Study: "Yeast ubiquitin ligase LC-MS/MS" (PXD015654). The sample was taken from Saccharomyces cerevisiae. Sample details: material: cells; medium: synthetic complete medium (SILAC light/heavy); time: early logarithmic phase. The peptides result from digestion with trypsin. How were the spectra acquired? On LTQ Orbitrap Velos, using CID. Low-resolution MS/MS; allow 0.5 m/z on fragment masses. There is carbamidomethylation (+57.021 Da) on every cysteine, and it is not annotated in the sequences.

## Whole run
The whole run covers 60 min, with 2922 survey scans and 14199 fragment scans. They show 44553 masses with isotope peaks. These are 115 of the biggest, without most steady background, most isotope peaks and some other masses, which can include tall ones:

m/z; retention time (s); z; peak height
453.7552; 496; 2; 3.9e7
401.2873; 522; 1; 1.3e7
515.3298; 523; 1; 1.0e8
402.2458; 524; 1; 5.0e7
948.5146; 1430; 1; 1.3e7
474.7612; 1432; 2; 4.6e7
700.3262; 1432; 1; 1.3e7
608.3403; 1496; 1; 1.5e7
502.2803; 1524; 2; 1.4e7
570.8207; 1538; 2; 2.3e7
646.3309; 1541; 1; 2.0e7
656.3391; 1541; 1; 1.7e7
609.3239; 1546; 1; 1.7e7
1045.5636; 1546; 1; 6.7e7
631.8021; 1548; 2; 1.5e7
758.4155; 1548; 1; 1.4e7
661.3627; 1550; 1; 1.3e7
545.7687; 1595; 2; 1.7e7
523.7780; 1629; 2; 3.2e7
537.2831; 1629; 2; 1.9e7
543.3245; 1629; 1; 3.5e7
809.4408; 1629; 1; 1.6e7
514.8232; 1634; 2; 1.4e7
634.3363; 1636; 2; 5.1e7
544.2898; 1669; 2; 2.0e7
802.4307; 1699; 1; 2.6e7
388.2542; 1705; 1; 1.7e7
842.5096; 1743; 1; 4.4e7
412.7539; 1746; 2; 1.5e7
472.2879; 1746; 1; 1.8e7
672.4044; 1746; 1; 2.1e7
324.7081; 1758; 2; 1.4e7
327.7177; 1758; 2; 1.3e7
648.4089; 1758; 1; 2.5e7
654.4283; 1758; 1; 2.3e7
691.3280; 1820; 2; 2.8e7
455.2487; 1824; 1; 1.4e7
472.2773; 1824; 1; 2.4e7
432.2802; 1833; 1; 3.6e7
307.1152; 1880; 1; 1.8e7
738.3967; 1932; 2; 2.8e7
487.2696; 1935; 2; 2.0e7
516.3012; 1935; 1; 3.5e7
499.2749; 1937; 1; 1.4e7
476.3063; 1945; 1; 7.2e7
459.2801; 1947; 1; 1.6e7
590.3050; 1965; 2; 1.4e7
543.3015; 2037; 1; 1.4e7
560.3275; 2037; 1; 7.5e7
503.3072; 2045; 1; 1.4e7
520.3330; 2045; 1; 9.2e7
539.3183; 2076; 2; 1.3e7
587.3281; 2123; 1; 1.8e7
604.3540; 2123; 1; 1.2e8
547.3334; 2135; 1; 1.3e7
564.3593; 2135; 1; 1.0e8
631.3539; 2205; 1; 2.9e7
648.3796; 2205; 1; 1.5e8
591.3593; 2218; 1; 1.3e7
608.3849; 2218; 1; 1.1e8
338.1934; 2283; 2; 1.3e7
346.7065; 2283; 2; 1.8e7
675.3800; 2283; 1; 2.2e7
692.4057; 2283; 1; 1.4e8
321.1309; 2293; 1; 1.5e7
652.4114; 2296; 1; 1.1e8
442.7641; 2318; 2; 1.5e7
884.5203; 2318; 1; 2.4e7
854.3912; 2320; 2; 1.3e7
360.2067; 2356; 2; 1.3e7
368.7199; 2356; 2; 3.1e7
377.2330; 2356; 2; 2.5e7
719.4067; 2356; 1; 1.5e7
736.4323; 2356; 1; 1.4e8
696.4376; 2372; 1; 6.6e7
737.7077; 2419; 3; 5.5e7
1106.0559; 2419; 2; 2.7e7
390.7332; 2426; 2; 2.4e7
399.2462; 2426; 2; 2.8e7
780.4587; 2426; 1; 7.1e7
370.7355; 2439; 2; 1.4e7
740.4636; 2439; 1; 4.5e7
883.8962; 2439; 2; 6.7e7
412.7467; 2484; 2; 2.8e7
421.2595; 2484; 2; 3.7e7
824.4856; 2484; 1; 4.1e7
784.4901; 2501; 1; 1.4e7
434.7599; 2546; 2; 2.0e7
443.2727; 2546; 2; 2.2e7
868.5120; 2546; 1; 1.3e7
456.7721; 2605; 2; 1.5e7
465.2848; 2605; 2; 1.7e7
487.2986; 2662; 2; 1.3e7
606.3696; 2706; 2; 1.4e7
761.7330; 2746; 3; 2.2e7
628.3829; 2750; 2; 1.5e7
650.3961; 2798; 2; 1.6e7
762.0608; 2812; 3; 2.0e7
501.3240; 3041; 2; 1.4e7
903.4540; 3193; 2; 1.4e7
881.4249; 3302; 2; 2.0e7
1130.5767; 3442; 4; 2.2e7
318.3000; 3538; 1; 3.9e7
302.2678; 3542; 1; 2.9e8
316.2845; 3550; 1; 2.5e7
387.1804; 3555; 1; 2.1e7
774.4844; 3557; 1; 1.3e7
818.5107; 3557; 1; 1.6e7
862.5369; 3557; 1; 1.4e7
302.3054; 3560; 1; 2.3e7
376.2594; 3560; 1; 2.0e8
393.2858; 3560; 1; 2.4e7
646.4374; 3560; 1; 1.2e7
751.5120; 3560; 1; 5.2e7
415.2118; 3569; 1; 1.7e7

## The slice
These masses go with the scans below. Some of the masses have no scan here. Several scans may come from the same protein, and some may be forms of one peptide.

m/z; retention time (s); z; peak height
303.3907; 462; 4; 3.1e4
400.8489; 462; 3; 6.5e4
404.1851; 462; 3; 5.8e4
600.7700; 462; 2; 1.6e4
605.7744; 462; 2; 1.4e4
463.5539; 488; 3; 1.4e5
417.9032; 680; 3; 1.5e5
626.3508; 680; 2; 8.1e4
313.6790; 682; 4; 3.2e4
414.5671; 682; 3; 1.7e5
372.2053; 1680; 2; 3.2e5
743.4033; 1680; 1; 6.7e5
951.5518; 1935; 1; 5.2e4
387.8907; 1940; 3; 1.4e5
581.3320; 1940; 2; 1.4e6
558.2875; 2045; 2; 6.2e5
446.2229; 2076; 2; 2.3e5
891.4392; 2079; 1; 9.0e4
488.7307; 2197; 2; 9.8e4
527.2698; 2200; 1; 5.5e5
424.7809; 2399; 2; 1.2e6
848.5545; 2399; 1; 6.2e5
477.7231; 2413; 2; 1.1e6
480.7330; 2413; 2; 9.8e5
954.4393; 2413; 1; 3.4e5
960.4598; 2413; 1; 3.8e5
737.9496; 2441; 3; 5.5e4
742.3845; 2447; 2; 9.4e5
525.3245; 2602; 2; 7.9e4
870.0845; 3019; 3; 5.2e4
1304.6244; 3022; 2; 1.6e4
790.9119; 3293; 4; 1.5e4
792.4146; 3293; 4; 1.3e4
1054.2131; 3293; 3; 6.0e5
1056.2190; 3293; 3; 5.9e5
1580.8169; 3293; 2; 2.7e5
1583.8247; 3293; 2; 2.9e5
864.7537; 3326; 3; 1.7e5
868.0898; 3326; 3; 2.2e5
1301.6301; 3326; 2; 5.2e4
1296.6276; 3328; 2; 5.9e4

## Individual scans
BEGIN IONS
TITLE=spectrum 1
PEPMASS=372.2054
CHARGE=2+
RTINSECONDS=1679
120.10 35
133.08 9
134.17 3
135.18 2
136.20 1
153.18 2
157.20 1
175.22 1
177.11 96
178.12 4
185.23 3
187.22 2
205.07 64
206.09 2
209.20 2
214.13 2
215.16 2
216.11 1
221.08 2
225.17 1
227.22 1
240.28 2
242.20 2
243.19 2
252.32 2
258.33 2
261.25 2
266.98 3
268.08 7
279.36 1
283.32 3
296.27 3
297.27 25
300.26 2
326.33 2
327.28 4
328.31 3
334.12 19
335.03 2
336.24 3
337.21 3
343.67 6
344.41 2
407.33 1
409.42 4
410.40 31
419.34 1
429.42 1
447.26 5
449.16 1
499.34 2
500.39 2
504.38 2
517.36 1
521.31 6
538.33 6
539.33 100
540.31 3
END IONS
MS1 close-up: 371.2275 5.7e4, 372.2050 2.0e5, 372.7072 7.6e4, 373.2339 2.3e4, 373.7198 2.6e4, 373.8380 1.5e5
Peptide call: GFELGSK[Label:13C(6)], probability 99%
Identified fragments: 120.10 imm. F, 177.11 a2, 205.07 b2, 240.28 y2, 297.27 y3, 334.12 b3, 343.67 y6++, 410.40 y4, 447.26 b4, 521.31 y5-H2O, 539.33 y5, 540.31 y5 13C

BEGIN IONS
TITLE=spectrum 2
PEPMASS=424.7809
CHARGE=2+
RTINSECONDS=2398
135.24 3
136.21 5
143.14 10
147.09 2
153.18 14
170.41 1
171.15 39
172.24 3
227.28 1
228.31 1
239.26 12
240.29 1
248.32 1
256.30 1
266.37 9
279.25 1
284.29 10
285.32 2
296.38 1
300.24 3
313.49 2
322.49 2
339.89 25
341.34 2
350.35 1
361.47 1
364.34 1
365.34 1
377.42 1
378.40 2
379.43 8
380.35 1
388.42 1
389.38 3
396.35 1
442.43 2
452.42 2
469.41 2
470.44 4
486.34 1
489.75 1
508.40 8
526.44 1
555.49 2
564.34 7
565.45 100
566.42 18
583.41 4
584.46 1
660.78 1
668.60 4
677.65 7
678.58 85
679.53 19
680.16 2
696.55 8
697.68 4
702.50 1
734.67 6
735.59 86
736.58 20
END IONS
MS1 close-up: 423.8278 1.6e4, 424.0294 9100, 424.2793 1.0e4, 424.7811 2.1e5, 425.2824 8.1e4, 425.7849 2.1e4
Peptide call: LGLGEIIK[Label:13C(6)], probability 99%
Identified fragments: 135.24 y1-H2O, 136.21 y1-NH3, 143.14 a2, 153.18 y1 or b2-H2O, 171.15 b2, 266.37 y2 or b3-H2O, 284.29 b3, 339.89 y6++, 379.43 y3, 380.35 y3 13C, 452.42 b5-H2O, 470.44 b5, 508.40 y4, 565.45 y5, 566.42 y5 13C, 583.41 b6, 584.46 b6 13C, 668.60 a7, 678.58 y6, 679.53 y6 13C, 696.55 b7, 697.68 b7 13C, 735.59 y7, 736.58 y7 13C

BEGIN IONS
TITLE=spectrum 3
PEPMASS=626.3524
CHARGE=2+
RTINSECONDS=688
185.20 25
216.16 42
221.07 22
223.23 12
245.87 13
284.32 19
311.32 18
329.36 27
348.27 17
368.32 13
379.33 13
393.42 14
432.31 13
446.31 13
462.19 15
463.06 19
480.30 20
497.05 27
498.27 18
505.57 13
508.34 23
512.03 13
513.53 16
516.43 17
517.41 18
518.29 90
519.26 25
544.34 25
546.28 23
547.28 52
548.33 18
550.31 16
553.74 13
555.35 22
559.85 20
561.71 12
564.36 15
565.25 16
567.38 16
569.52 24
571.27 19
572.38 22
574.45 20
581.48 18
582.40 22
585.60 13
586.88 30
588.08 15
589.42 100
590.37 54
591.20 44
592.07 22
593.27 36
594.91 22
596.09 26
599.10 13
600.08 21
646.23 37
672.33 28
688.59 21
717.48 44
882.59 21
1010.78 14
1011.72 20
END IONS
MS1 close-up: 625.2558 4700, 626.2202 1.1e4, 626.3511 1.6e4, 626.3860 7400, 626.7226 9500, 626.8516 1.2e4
Peptide call: QLQGHVAPHVR[Label:13C(6)15N(4)], probability 99%
Identified fragments: 185.20 y1, 284.32 y2, 518.29 y4, 519.26 y4 13C, 546.28 b5-H2O, 547.28 b5-NH3, 548.33 b5-NH3 13C, 564.36 b5, 572.38 y5-NH3, 589.42 y5, 688.59 y6, 717.48 b7-NH3, 882.59 y8, 1010.78 y9

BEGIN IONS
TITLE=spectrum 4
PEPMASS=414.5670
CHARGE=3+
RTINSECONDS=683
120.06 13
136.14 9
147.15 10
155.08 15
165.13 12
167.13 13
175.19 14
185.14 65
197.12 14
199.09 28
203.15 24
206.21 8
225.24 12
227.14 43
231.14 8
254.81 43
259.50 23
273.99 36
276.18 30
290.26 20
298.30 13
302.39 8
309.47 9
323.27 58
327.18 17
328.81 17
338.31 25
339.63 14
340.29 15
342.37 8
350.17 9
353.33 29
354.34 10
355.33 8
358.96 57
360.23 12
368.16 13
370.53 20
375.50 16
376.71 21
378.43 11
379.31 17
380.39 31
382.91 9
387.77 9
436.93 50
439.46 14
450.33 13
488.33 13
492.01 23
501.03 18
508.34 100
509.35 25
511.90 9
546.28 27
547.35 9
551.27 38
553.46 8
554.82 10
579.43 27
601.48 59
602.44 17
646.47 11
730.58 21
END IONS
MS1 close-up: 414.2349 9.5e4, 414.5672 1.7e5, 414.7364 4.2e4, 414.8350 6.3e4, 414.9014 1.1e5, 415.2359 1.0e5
Compared with scan 3, this peptide measures about 10.01 Da lighter. Shifted by that mass: that scan's y1 to 175.19, y4 to 508.34, y5 to 579.43.
Peptide call: QLQGHVAPHVR, probability 99%
Identified fragments: 175.19 y1, 227.14 y6+++, 254.81 y4++, 273.99 y2 or b5-H2O++, 290.26 y5++, 342.37 a3, 358.96 b7-H2O++, 436.93 y8++, 501.03 y9++, 508.34 y4, 509.35 y4 13C, 579.43 y5

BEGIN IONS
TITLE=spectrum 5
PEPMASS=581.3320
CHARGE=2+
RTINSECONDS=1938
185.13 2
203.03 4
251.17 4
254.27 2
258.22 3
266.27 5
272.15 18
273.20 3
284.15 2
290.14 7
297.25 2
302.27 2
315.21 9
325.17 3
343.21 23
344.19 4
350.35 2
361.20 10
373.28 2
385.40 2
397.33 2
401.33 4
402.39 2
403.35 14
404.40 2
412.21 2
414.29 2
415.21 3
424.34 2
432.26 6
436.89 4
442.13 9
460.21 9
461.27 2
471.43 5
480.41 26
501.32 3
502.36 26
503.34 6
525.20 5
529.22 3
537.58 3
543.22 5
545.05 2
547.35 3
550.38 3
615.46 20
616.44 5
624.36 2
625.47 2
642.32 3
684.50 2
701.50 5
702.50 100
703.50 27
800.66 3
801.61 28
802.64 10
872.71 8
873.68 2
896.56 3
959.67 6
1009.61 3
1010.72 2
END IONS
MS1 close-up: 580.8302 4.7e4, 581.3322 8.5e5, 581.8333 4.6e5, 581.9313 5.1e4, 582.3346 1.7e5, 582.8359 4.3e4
Peptide call: SDSAVSIVHLK[Label:13C(6)], probability 99%
Identified fragments: 185.13 b2-H2O, 203.03 b2, 266.27 y2, 272.15 b3-H2O, 290.14 b3, 343.21 b4-H2O, 361.20 b4, 385.40 y3-H2O, 401.33 y7++, 403.35 y3, 404.40 y3 13C, 432.26 a5, 442.13 b5-H2O, 460.21 b5, 461.27 b5 13C, 480.41 y9++, 502.36 y4, 503.34 y4 13C, 547.35 b6, 615.46 y5, 616.44 y5 13C, 642.32 b7-H2O, 684.50 y6-H2O, 702.50 y6, 703.50 y6 13C, 801.61 y7, 802.64 y7 13C, 872.71 y8, 873.68 y8 13C, 896.56 b9, 959.67 y9, 1009.61 b10, 1010.72 b10 13C

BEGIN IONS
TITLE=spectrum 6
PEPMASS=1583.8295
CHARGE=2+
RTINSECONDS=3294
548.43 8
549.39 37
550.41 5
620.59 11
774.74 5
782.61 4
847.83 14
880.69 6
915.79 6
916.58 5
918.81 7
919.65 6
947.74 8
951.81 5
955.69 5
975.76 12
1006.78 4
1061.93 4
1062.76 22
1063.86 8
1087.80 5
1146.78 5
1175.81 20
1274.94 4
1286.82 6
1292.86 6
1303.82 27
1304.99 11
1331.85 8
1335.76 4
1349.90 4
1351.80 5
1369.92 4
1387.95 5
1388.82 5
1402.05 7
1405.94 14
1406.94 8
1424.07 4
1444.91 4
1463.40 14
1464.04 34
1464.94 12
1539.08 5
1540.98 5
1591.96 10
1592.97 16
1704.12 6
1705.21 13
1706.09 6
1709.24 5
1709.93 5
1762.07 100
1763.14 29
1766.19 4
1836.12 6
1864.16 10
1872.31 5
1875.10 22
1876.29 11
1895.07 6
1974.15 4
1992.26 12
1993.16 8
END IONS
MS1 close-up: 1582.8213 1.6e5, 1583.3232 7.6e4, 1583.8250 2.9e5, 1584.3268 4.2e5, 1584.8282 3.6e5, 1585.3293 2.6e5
Peptide call: GVQLLSSYVTDELGIQCGALSGANLAPEVAK[Label:13C(6)], probability 90%
Identified fragments: 549.39 y5, 550.41 y5 13C, 620.59 y6, 847.83 y8, 918.81 y9, 947.74 b9, 975.76 y10, 1062.76 y11, 1063.86 y11 13C, 1146.78 b11-NH3, 1175.81 y12, 1274.94 b12-H2O, 1286.82 y14-NH3, 1292.86 b12, 1303.82 y14, 1304.99 y14 13C, 1387.95 b13-H2O, 1405.94 b13, 1406.94 b13 13C, 1444.91 b14-H2O, 1464.04 y15, 1464.94 y15 13C, 1591.96 y16, 1704.12 b16, 1705.21 y17, 1706.09 y17 13C, 1762.07 y18, 1763.14 y18 13C, 1836.12 a17, 1864.16 b17, 1875.10 y19, 1876.29 y19 13C, 1974.15 b19-H2O, 1992.26 b19, 1993.16 b19 13C

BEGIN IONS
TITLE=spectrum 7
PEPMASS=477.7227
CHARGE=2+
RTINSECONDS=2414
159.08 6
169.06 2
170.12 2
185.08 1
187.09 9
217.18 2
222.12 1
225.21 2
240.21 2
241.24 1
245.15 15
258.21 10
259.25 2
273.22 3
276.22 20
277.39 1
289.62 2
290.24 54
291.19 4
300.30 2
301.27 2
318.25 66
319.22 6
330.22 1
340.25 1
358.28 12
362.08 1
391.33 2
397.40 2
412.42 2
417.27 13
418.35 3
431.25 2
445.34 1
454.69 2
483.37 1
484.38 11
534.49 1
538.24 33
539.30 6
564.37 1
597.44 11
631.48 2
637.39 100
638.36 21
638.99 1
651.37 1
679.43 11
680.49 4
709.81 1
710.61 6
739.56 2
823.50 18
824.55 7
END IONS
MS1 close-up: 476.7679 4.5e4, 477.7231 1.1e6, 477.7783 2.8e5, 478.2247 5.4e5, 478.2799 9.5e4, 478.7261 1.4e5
Peptide call: MWVFDEK, probability 99%
Identified fragments: 159.08 imm. W, 258.21 y2-H2O, 276.22 y2, 290.24 a2, 300.30 b2-H2O, 318.25 b2, 391.33 y3, 412.42 y6++, 417.27 b3, 418.35 b3 13C, 538.24 y4, 539.30 y4 13C, 637.39 y5, 638.36 y5 13C, 679.43 b5, 680.49 b5 13C, 823.50 y6, 824.55 y6 13C

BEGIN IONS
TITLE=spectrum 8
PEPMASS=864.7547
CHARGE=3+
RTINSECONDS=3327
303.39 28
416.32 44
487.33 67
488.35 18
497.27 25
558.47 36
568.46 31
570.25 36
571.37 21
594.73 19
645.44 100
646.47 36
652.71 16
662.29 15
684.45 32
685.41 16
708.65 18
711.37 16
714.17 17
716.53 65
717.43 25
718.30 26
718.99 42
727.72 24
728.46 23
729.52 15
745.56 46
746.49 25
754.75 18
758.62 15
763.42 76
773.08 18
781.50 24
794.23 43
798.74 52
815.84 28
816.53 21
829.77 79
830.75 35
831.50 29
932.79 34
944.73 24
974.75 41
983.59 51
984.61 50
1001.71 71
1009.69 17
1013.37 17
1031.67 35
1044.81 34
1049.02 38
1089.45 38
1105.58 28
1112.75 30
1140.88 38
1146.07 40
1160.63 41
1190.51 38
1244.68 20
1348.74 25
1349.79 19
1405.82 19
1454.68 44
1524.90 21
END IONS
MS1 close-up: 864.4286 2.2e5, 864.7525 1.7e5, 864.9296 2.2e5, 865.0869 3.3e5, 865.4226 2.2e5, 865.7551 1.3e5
Peptide call: NVVALACGFVEGMGWGNNASAAIQR, probability 99%
Identified fragments: 303.39 y2, 416.32 y3, 487.33 y4, 488.35 y4 13C, 497.27 b5, 558.47 y5, 568.46 b6, 645.44 y6, 646.47 y6 13C, 711.37 b7-NH3, 716.53 y7, 717.43 y7 13C, 728.46 b7, 781.50 y15++, 974.75 b19++, 1001.71 y10, 1013.37 y19++, 1031.67 b10, 1044.81 b21-H2O++, 1089.45 b22++, 1140.88 y22++, 1160.63 b11, 1190.51 y23++, 1244.68 y12, 1348.74 b13, 1349.79 b13 13C, 1405.82 b14

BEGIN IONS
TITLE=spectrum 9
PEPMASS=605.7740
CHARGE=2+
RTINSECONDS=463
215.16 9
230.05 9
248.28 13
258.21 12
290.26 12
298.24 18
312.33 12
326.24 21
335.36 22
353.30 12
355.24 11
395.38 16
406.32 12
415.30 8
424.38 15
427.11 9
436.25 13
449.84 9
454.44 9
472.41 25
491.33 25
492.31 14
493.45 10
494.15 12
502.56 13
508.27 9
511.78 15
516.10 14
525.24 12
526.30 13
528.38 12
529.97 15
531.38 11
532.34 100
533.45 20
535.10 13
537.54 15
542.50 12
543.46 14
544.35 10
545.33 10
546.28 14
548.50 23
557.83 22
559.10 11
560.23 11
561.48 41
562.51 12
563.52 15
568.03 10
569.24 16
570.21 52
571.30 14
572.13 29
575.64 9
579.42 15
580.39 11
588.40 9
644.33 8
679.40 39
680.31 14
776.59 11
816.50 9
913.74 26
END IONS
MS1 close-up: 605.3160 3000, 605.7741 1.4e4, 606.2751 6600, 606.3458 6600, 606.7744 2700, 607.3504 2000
Peptide call: HCHEDHPIR[Label:13C(6)15N(4)], probability 95%
Identified fragments: 298.24 b2 or y2, 395.38 y3, 532.34 y4, 533.45 y4 13C, 537.54 y8++, 546.28 b4-H2O, 679.40 b5, 680.31 b5 13C, 776.59 y6, 816.50 b6

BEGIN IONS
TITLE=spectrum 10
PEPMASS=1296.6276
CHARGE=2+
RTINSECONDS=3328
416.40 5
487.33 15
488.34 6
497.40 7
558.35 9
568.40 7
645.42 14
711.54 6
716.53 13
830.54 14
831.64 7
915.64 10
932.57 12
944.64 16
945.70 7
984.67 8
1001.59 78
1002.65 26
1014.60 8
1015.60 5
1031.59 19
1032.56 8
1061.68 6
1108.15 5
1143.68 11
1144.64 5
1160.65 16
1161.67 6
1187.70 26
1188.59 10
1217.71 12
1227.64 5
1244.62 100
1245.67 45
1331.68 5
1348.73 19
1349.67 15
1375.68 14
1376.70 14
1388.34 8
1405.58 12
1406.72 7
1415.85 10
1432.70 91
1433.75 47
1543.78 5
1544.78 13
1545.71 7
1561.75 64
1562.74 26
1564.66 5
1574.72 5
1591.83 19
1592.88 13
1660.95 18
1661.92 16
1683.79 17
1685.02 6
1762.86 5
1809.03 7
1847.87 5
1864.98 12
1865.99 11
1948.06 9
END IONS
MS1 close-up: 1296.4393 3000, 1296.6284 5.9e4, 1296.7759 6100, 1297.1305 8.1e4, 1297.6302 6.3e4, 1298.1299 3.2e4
The same neutral mass as scan 8, in a different charge state and at about the same time. Recurring here: that scan's b14, y3, y4, y5, y6, y7, y10 and y12.
Peptide call: NVVALACGFVEGMGWGNNASAAIQR, probability 99%
Identified fragments: 416.40 y3, 487.33 y4, 488.34 y4 13C, 497.40 b5, 558.35 y5, 568.40 b6, 645.42 y6, 711.54 b7-NH3, 716.53 y7, 830.54 y8, 831.64 y8 13C, 915.64 b9-NH3, 932.57 b9, 944.64 y9, 945.70 y9 13C, 1001.59 y10, 1002.65 y10 13C, 1014.60 b10-NH3, 1015.60 b10-NH3 13C, 1031.59 b10, 1032.56 b10 13C, 1143.68 b11-NH3, 1144.64 b11-NH3 13C, 1160.65 b11, 1161.67 b11 13C, 1187.70 y11, 1188.59 y11 13C, 1217.71 b12, 1227.64 y12-NH3, 1244.62 y12, 1245.67 y12 13C, 1331.68 b13-NH3, 1348.73 b13, 1349.67 b13 13C, 1375.68 y13, 1376.70 y13 13C, 1405.58 b14, 1406.72 b14 13C, 1432.70 y14, 1433.75 y14 13C, 1543.78 y15-H2O, 1544.78 y15-NH3, 1545.71 y15-NH3 13C, 1561.75 y15, 1562.74 y15 13C, 1574.72 b15-NH3, 1591.83 b15, 1592.88 b15 13C, 1660.95 y16, 1661.92 y16 13C, 1762.86 b17, 1847.87 y18-NH3, 1864.98 y18, 1865.99 y18 13C, 1948.06 b19

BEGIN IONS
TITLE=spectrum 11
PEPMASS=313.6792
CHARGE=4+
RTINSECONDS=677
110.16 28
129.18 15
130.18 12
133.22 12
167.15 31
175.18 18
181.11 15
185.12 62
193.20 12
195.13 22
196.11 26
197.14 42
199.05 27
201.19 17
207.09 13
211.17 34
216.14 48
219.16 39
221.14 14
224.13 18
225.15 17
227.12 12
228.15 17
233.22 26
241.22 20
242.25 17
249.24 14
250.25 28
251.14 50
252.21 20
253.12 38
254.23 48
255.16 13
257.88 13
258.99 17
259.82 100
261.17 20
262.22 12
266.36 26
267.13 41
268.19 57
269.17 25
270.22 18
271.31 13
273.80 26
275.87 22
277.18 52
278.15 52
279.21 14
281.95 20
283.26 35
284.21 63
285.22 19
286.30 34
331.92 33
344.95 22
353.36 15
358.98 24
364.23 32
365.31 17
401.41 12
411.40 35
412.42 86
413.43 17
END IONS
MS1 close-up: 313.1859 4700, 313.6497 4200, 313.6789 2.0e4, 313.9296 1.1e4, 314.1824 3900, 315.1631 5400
Peptide call: QLQGHVAPHVR[Label:13C(6)15N(4)], probability 99%
Identified fragments: 110.16 imm. H, 185.12 y1, 284.21 y2, 344.95 y6++

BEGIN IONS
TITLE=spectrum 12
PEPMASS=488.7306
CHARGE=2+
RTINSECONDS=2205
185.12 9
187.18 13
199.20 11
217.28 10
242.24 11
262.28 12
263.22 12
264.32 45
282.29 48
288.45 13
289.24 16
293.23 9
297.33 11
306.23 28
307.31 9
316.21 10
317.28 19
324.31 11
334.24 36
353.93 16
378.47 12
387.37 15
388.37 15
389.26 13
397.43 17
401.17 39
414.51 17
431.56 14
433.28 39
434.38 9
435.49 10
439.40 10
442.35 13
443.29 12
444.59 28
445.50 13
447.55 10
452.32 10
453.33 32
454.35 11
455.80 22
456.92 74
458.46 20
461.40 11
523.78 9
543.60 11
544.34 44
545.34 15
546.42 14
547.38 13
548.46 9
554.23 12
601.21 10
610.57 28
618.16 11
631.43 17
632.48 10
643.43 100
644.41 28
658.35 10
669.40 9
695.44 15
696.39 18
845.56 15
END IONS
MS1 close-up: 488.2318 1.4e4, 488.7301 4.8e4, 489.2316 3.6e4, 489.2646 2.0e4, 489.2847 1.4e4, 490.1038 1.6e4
Peptide call: M[Oxidation]WVFDEK[Label:13C(6)], probability 85%; alternatively MW[Oxidation]VFDEK[Label:13C(6)], probability 10%
The doubt is over which residue is modified.
Identified fragments for the leading candidate: 282.29 y2, 306.23 a2, 316.21 b2-H2O, 334.24 b2, 397.43 y3, 433.28 b3, 434.38 b3 13C, 544.34 y4, 545.34 y4 13C, 643.43 y5, 644.41 y5 13C, 695.44 b5

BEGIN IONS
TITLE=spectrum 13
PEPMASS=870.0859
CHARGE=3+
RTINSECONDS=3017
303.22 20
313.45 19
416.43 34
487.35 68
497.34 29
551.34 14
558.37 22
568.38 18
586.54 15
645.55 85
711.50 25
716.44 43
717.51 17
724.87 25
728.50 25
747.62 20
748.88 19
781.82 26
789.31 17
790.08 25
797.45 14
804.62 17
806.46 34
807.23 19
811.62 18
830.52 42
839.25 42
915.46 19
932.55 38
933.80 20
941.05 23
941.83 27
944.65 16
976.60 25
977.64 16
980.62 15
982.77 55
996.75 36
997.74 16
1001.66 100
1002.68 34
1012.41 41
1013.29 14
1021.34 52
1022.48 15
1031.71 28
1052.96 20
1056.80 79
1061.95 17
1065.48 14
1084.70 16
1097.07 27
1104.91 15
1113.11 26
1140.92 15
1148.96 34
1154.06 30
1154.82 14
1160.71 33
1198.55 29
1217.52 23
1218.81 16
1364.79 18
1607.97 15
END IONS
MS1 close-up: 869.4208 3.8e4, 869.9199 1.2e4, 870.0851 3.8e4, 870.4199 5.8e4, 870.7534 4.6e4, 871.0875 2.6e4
Relative to scan 8, this peptide measures about 15.99 Da heavier. The peaks in common include that scan's b11, y2, y3, y4, y5, y6, y7 and y10. Shifted by that mass, divided by the ion's charge: that scan's b13 to 1364.79, b19++ to 982.77, b22++ to 1097.07, y15++ to 789.31, y19++ to 1021.34.
Peptide call: NVVALACGFVEGM[Oxidation]GWGNNASAAIQR, probability 98%
Identified fragments: 303.22 y2, 313.45 b3, 416.43 y3, 487.35 y4, 497.34 b5, 551.34 b6-NH3, 558.37 y5, 568.38 b6, 645.55 y6, 711.50 b14++ or b7-NH3, 716.44 y7, 717.51 y7 13C, 724.87 y14++, 728.50 b7, 789.31 y15++, 804.62 b15++, 830.52 y8, 839.25 y16++, 915.46 b9-NH3, 932.55 b9, 941.05 y18++, 944.65 y9, 982.77 b19++, 1001.66 y10, 1002.68 y10 13C, 1021.34 y19++, 1031.71 b10, 1056.80 y20++, 1061.95 b21++, 1097.07 b22++, 1113.11 y21++, 1148.96 y22++, 1160.71 b11, 1198.55 y23++, 1217.52 b12 or b24++, 1364.79 b13, 1607.97 b15

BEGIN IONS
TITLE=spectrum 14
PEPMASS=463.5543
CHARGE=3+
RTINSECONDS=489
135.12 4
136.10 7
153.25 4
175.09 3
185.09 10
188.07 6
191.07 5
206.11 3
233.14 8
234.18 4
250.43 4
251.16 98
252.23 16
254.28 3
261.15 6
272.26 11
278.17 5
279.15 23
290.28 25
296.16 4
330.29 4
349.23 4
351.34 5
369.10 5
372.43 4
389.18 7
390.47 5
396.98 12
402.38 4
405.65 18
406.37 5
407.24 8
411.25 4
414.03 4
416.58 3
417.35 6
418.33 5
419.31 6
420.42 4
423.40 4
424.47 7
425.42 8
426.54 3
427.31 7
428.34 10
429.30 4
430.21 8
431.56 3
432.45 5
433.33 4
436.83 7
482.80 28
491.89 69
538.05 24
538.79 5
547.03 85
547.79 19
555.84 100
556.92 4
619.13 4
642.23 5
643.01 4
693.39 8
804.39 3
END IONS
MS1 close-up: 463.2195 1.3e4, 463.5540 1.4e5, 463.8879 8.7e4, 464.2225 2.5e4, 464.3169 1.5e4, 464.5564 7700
Peptide call: DYQGDGK[Label:13C(6)]DVDHK[Label:13C(6)], probability 99%
Identified fragments: 153.25 y1, 251.16 a2, 272.26 y2-H2O, 279.15 b2, 290.28 y2, 396.98 y7-H2O++, 405.65 y7++, 407.24 b3, 482.80 y9-H2O++, 491.89 y9++, 547.03 y10-H2O++, 555.84 y10++

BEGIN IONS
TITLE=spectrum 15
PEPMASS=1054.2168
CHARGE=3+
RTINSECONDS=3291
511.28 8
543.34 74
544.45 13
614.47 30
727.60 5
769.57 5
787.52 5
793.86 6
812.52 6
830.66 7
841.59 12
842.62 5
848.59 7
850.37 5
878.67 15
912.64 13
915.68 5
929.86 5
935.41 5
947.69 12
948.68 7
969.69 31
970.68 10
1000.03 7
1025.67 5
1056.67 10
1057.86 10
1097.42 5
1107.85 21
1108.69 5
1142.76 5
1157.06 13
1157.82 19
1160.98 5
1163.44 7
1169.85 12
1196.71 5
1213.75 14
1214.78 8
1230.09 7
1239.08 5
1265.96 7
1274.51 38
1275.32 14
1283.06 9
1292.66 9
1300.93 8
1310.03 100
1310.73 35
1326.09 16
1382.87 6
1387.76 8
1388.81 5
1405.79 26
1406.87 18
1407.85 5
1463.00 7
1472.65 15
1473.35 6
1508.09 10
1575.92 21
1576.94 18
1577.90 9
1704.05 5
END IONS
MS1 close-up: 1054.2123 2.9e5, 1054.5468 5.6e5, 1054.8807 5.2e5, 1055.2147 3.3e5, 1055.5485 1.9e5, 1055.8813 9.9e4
Against scan 6, this peptide measures about 6.02 Da lighter. The peaks in common include that scan's b9, b12, b13 and b16. Moved by the same mass: that scan's y5 to 543.34, y6 to 614.47, y8 to 841.59, y9 to 912.64, y10 to 969.69.
Peptide call: GVQLLSSYVTDELGIQCGALSGANLAPEVAK, probability 99%
Identified fragments: 543.34 y5, 544.45 y5 13C, 614.47 y6, 727.60 y7, 841.59 y8, 842.62 y8 13C, 848.59 b8, 878.67 y18++, 912.64 y9, 947.69 b9, 948.68 b9 13C, 969.69 y10, 970.68 y10 13C, 1056.67 y11, 1107.85 y22++, 1157.06 y23++, 1169.85 y12, 1274.51 b25++, 1292.66 b12, 1300.93 b26-H2O++, 1310.03 b26++, 1326.09 y26++, 1387.76 b13-H2O, 1405.79 b13, 1406.87 b13 13C, 1463.00 b14, 1472.65 b29++, 1508.09 b30++, 1575.92 b15, 1576.94 b15 13C, 1704.05 b16

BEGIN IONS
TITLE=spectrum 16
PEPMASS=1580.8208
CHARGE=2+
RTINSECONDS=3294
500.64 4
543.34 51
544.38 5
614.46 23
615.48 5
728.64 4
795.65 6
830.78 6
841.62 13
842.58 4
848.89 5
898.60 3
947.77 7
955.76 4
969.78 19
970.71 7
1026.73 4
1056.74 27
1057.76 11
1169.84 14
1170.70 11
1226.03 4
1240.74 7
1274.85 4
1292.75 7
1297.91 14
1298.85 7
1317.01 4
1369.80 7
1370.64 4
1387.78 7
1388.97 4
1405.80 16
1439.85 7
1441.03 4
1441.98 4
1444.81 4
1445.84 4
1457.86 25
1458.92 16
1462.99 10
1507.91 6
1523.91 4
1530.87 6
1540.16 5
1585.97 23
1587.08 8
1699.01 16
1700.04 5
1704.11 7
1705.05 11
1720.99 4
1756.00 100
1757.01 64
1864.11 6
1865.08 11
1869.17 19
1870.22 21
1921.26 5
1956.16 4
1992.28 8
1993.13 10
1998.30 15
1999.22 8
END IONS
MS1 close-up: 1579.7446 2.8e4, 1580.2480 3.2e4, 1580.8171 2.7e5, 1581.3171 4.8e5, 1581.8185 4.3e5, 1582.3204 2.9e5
Same neutral mass as scan 15, in a different charge state and at about the same time. Shared peaks include scan 15's b14, b16, y5, y6, y8, y10, y11 and y12.
Peptide call: GVQLLSSYVTDELGIQCGALSGANLAPEVAK, probability 99%
Identified fragments: 543.34 y5, 544.38 y5 13C, 614.46 y6, 615.48 y6 13C, 830.78 b8-H2O, 841.62 y8, 842.58 y8 13C, 947.77 b9, 969.78 y10, 970.71 y10 13C, 1056.74 y11, 1057.76 y11 13C, 1169.84 y12, 1170.70 y12 13C, 1240.74 y13, 1274.85 b12-H2O, 1292.75 b12, 1297.91 y14, 1298.85 y14 13C, 1387.78 b13-H2O, 1405.80 b13, 1439.85 y15-H2O, 1441.03 y15-H2O 13C, 1444.81 b14-H2O, 1445.84 b14-NH3, 1457.86 y15, 1458.92 y15 13C, 1462.99 b14, 1585.97 y16, 1587.08 y16 13C, 1699.01 y17, 1700.04 y17 13C, 1704.11 b16, 1756.00 y18, 1757.01 y18 13C, 1864.11 b17, 1869.17 y19, 1870.22 y19 13C, 1921.26 b18, 1992.28 b19, 1993.13 b19 13C, 1998.30 y20, 1999.22 y20 13C

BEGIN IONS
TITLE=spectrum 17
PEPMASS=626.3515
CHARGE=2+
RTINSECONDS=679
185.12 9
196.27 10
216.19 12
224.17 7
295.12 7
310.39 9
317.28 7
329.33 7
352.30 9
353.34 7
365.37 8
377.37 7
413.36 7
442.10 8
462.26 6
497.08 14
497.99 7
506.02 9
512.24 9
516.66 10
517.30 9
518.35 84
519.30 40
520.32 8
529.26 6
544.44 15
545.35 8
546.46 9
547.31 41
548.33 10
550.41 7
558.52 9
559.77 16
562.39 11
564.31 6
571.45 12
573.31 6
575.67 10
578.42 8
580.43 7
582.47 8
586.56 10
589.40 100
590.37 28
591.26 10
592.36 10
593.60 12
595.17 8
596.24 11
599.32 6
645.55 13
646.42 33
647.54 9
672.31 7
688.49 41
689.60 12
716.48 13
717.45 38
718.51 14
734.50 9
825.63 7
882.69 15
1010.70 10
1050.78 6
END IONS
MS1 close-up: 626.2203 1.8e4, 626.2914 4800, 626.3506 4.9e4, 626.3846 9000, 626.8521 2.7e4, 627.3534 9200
The same precursor as scan 3 and at about the same time. The peaks in common include that scan's b5, y1, y4, y5, y6, y8 and y9.
Peptide call: QLQGHVAPHVR[Label:13C(6)15N(4)], probability 99%
Identified fragments: 185.12 y1, 224.17 b2-H2O, 352.30 b3-H2O, 413.36 y7++, 442.10 y8++, 506.02 y9++, 518.35 y4, 546.46 b5-H2O, 547.31 b5-NH3, 548.33 b5-NH3 13C, 562.39 y10++, 564.31 b5, 589.40 y5, 590.37 y5 13C, 645.55 b6-H2O, 646.42 b6-NH3, 647.54 b6-NH3 13C, 688.49 y6, 689.60 y6 13C, 716.48 b7-H2O, 717.45 b7-NH3, 718.51 b7-NH3 13C, 734.50 b7, 825.63 y7, 882.69 y8, 1010.70 y9, 1050.78 b10-NH3

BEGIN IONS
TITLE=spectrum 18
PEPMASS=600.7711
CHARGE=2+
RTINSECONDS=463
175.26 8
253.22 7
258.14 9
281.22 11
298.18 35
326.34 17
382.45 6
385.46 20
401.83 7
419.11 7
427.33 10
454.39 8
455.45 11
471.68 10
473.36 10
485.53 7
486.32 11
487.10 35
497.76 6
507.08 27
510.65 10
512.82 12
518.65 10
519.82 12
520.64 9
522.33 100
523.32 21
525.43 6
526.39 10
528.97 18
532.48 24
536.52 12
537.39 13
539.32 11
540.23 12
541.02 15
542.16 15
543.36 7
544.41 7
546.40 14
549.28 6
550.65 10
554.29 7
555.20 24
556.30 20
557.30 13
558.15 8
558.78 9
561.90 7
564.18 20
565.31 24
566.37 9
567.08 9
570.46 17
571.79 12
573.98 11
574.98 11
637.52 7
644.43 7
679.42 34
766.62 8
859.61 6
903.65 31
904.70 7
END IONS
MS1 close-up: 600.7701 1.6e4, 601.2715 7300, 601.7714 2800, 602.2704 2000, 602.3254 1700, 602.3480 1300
Compared with scan 9, this peptide measures about 10.01 Da lighter. Shared peaks include scan 9's b5. Shifted by that mass, divided by the ion's charge: scan 9's y3 to 385.46, y4 to 522.33, y6 to 766.62, y8++ to 532.48.
Peptide call: HCHEDHPIR, probability 99%
Identified fragments: 175.26 y1, 298.18 b2, 385.46 y3, 522.33 y4, 523.32 y4 13C, 532.48 y8++, 546.40 b4-H2O, 564.18 b4, 637.52 y5, 679.42 b5, 766.62 y6, 903.65 y7, 904.70 y7 13C

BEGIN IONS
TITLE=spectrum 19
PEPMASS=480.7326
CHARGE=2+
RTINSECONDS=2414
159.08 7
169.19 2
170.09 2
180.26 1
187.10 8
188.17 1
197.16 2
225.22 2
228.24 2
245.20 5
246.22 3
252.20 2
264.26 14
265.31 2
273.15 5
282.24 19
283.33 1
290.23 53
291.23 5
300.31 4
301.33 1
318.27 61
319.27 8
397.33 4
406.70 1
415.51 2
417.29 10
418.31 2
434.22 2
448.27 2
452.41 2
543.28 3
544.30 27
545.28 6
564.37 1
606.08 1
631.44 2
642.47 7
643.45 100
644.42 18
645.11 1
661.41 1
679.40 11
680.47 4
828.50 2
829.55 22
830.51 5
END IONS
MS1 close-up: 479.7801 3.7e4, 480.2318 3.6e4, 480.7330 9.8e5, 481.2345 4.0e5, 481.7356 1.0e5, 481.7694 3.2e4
Relative to scan 7, this peptide measures about 6.02 Da heavier. Shared peaks include scan 7's b2, b3 and b5. Shifted by that mass: scan 7's y2 to 282.24, y3 to 397.33, y4 to 544.30, y5 to 643.45, y6 to 829.55.
Peptide call: MWVFDEK[Label:13C(6)], probability 99%
Identified fragments: 159.08 imm. W, 264.26 y2-H2O, 282.24 y2, 290.23 a2, 300.31 b2-H2O, 318.27 b2, 397.33 y3, 415.51 y6++, 417.29 b3, 418.31 b3 13C, 544.30 y4, 545.28 y4 13C, 564.37 b4, 643.45 y5, 644.42 y5 13C, 679.40 b5, 680.47 b5 13C, 829.55 y6, 830.51 y6 13C

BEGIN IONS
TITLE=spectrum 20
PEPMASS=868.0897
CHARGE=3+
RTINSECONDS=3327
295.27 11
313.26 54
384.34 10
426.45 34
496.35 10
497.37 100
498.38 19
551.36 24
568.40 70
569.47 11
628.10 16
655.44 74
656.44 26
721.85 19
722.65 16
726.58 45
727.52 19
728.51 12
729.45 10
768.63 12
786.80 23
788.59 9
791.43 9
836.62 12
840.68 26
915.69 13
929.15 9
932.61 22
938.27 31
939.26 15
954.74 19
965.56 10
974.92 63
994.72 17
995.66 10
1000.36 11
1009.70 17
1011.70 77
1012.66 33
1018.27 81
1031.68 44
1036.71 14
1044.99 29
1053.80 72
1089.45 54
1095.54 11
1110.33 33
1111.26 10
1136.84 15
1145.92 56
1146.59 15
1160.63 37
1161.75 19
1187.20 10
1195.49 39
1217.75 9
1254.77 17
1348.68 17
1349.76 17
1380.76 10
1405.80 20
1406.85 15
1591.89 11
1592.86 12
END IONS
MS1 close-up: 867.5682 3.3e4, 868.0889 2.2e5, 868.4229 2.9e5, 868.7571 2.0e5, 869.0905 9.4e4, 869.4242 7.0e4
Relative to scan 8, the neutral mass is about 10.01 Da heavier. Recurring here: scan 8's b10, b11, b13, b14, b19++ and b22++. Moved by the same mass: that scan's y3 to 426.45, y6 to 655.44, y7 to 726.58, y10 to 1011.70, y12 to 1254.77.
Peptide call: NVVALACGFVEGMGWGNNASAAIQR[Label:13C(6)15N(4)], probability 99%
Identified fragments: 295.27 b3-H2O or y2-H2O, 313.26 y2 or b3, 384.34 b4, 426.45 y3, 497.37 y4 or b5, 551.36 b6-NH3 or y5-NH3, 568.40 y5 or b6, 628.10 y12++, 655.44 y6, 656.44 y6 13C, 721.85 y14++, 726.58 y7, 727.52 y7 13C, 786.80 y15++, 929.15 y18-H2O++, 932.61 b9, 938.27 y18++, 965.56 b19-H2O++, 974.92 b19++, 1011.70 y10, 1012.66 y10 13C, 1018.27 y19++ or b20++, 1031.68 b10, 1053.80 y20++ or b21++, 1089.45 b22++, 1110.33 y21++, 1136.84 b23-H2O++ or y22-H2O++, 1145.92 y22++ or b23++, 1160.63 b11, 1161.75 b11 13C, 1195.49 y23++, 1217.75 b12, 1254.77 y12, 1348.68 b13, 1349.76 b13 13C, 1405.80 b14, 1406.85 b14 13C, 1591.89 b15, 1592.86 b15 13C

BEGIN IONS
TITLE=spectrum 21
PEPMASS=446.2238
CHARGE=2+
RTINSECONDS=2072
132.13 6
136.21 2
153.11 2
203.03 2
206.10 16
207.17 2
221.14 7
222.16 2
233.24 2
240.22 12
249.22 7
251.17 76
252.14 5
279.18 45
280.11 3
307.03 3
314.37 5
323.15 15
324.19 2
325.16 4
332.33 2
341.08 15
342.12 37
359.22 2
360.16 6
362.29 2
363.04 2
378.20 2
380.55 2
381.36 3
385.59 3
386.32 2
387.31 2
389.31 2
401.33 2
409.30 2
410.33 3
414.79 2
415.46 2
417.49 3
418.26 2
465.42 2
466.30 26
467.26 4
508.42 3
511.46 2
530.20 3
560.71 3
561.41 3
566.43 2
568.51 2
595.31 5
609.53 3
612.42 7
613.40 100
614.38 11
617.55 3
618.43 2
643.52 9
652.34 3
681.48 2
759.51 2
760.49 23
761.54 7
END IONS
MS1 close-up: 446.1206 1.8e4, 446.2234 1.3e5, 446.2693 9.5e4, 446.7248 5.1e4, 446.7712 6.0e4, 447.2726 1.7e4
Peptide call: MFFPESK[Label:13C(6)], probability 98%
Identified fragments: 240.22 y2, 251.17 a2, 279.18 b2, 466.30 y4, 467.26 y4 13C, 595.31 y5-H2O, 613.40 y5, 614.38 y5 13C, 652.34 b5, 760.49 y6, 761.54 y6 13C

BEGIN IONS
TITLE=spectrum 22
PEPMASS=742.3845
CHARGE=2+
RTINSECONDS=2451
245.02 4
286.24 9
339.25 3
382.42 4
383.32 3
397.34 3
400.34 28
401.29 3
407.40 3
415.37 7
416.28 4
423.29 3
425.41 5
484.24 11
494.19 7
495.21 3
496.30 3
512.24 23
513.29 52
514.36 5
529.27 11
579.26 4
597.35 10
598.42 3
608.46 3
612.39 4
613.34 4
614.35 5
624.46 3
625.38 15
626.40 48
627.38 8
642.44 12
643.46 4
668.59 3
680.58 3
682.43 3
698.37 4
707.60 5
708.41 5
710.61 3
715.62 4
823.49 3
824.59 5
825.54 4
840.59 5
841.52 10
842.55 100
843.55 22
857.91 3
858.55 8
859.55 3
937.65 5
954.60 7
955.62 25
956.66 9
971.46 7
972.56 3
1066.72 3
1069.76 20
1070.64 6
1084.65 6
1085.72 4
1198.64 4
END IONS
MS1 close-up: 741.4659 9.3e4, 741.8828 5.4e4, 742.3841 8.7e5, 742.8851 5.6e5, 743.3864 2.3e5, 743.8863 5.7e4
Peptide call: IGDENLTDIINTR[Label:13C(6)15N(4)], probability 99%
Identified fragments: 286.24 b3 or y2, 397.34 b4-H2O, 400.34 y3, 401.29 y3 13C, 415.37 b4, 512.24 b5-NH3, 513.29 y4, 514.36 y4 13C, 529.27 b5, 608.46 y5-H2O, 614.35 a6, 624.46 b6-H2O, 625.38 b6-NH3, 626.40 y5, 627.38 y5 13C, 642.44 b6, 643.46 b6 13C, 824.59 y7-H2O, 841.52 b8-NH3, 842.55 y7, 843.55 y7 13C, 858.55 b8, 859.55 b8 13C, 937.65 y8-H2O, 954.60 b9-NH3, 955.62 y8, 956.66 y8 13C, 971.46 b9, 972.56 b9 13C, 1066.72 b10-H2O, 1069.76 y9, 1070.64 y9 13C, 1084.65 b10, 1085.72 b10 13C

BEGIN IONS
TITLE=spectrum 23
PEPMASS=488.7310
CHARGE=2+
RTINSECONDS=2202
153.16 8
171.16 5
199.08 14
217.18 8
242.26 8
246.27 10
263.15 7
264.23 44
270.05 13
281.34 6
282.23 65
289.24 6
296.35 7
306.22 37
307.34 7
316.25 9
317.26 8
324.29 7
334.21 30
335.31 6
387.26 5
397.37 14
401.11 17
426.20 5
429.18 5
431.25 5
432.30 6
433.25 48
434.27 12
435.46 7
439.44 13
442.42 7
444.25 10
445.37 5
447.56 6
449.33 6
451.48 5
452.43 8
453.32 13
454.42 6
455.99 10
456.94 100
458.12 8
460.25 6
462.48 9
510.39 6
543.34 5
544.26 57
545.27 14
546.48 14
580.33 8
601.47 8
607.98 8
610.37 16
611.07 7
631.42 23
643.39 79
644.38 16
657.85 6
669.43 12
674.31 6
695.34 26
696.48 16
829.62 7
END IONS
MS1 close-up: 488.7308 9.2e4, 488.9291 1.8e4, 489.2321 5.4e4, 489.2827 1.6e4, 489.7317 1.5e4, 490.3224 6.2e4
Same precursor as scan 12 and at about the same time. Recurring here: that scan's b2, b3, b5, y2, y3, y4 and y5.
Peptide call: M[Oxidation]WVFDEK[Label:13C(6)], probability 98%
Identified fragments: 153.16 y1, 282.23 y2, 306.22 a2, 316.25 b2-H2O, 334.21 b2, 397.37 y3, 433.25 b3, 434.27 b3 13C, 544.26 y4, 545.27 y4 13C, 580.33 b4, 643.39 y5, 644.38 y5 13C, 695.34 b5

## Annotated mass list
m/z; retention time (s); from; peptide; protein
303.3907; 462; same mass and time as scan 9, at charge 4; HCHEDHPIR[Label:13C(6)15N(4)]; GPD2
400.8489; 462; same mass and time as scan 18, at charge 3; HCHEDHPIR; GPD2
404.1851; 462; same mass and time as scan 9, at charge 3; HCHEDHPIR[Label:13C(6)15N(4)]; GPD2
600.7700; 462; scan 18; HCHEDHPIR; GPD2
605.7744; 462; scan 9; HCHEDHPIR[Label:13C(6)15N(4)]; GPD2
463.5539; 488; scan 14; DYQGDGK[Label:13C(6)]DVDHK[Label:13C(6)]; GPD2
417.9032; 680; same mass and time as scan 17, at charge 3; QLQGHVAPHVR[Label:13C(6)15N(4)]; GPD2
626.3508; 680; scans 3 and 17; QLQGHVAPHVR[Label:13C(6)15N(4)]; GPD2
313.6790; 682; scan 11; QLQGHVAPHVR[Label:13C(6)15N(4)]; GPD2
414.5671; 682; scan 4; QLQGHVAPHVR; GPD2
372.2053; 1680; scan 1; GFELGSK[Label:13C(6)]; GPD2
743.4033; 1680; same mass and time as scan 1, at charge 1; GFELGSK[Label:13C(6)]; GPD2
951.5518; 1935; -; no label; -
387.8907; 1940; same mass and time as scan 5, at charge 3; SDSAVSIVHLK[Label:13C(6)]; GPD2
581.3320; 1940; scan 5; SDSAVSIVHLK[Label:13C(6)]; GPD2
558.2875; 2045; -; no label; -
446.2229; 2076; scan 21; MFFPESK[Label:13C(6)]; GPD2
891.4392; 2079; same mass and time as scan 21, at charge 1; MFFPESK[Label:13C(6)]; GPD2
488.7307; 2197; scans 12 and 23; M[Oxidation]WVFDEK[Label:13C(6)]; GPD2
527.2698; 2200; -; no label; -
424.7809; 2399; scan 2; LGLGEIIK[Label:13C(6)]; GPD2
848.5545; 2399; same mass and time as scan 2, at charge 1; LGLGEIIK[Label:13C(6)]; GPD2
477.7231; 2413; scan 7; MWVFDEK; GPD2
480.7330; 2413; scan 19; MWVFDEK[Label:13C(6)]; GPD2
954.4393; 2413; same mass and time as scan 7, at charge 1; MWVFDEK; GPD2
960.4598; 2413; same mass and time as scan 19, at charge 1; MWVFDEK[Label:13C(6)]; GPD2
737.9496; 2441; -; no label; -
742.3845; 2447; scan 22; IGDENLTDIINTR[Label:13C(6)15N(4)]; GPD2
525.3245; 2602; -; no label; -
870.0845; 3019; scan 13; NVVALACGFVEGM[Oxidation]GWGNNASAAIQR; GPD2
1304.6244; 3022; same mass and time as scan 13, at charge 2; NVVALACGFVEGM[Oxidation]GWGNNASAAIQR; GPD2
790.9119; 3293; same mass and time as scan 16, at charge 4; GVQLLSSYVTDELGIQCGALSGANLAPEVAK; GPD2
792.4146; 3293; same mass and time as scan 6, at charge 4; GVQLLSSYVTDELGIQCGALSGANLAPEVAK[Label:13C(6)]; GPD2
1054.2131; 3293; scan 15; GVQLLSSYVTDELGIQCGALSGANLAPEVAK; GPD2
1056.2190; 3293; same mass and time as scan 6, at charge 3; GVQLLSSYVTDELGIQCGALSGANLAPEVAK[Label:13C(6)]; GPD2
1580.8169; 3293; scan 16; GVQLLSSYVTDELGIQCGALSGANLAPEVAK; GPD2
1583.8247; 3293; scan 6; GVQLLSSYVTDELGIQCGALSGANLAPEVAK[Label:13C(6)]; GPD2
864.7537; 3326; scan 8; NVVALACGFVEGMGWGNNASAAIQR; GPD2
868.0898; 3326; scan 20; NVVALACGFVEGMGWGNNASAAIQR[Label:13C(6)15N(4)]; GPD2
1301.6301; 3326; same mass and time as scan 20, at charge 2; NVVALACGFVEGMGWGNNASAAIQR[Label:13C(6)15N(4)]; GPD2
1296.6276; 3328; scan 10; NVVALACGFVEGMGWGNNASAAIQR; GPD2

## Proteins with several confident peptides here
- Scans 1, 2, 3, 4, 5, 6, 7, 8, 9, 10, 11, 12, 13, 14, 15, 16, 17, 18, 19, 20, 21, 22 and 23: 11 peptides of Glycerol-3-phosphate dehydrogenase [NAD(+)] 2, mitochondrial (GPD2, P41911). These scans cover residues 60-68, 70-80, 119-138, 185-195, 202-239, 254-265, 295-327 and 331-337 of its 440 residues.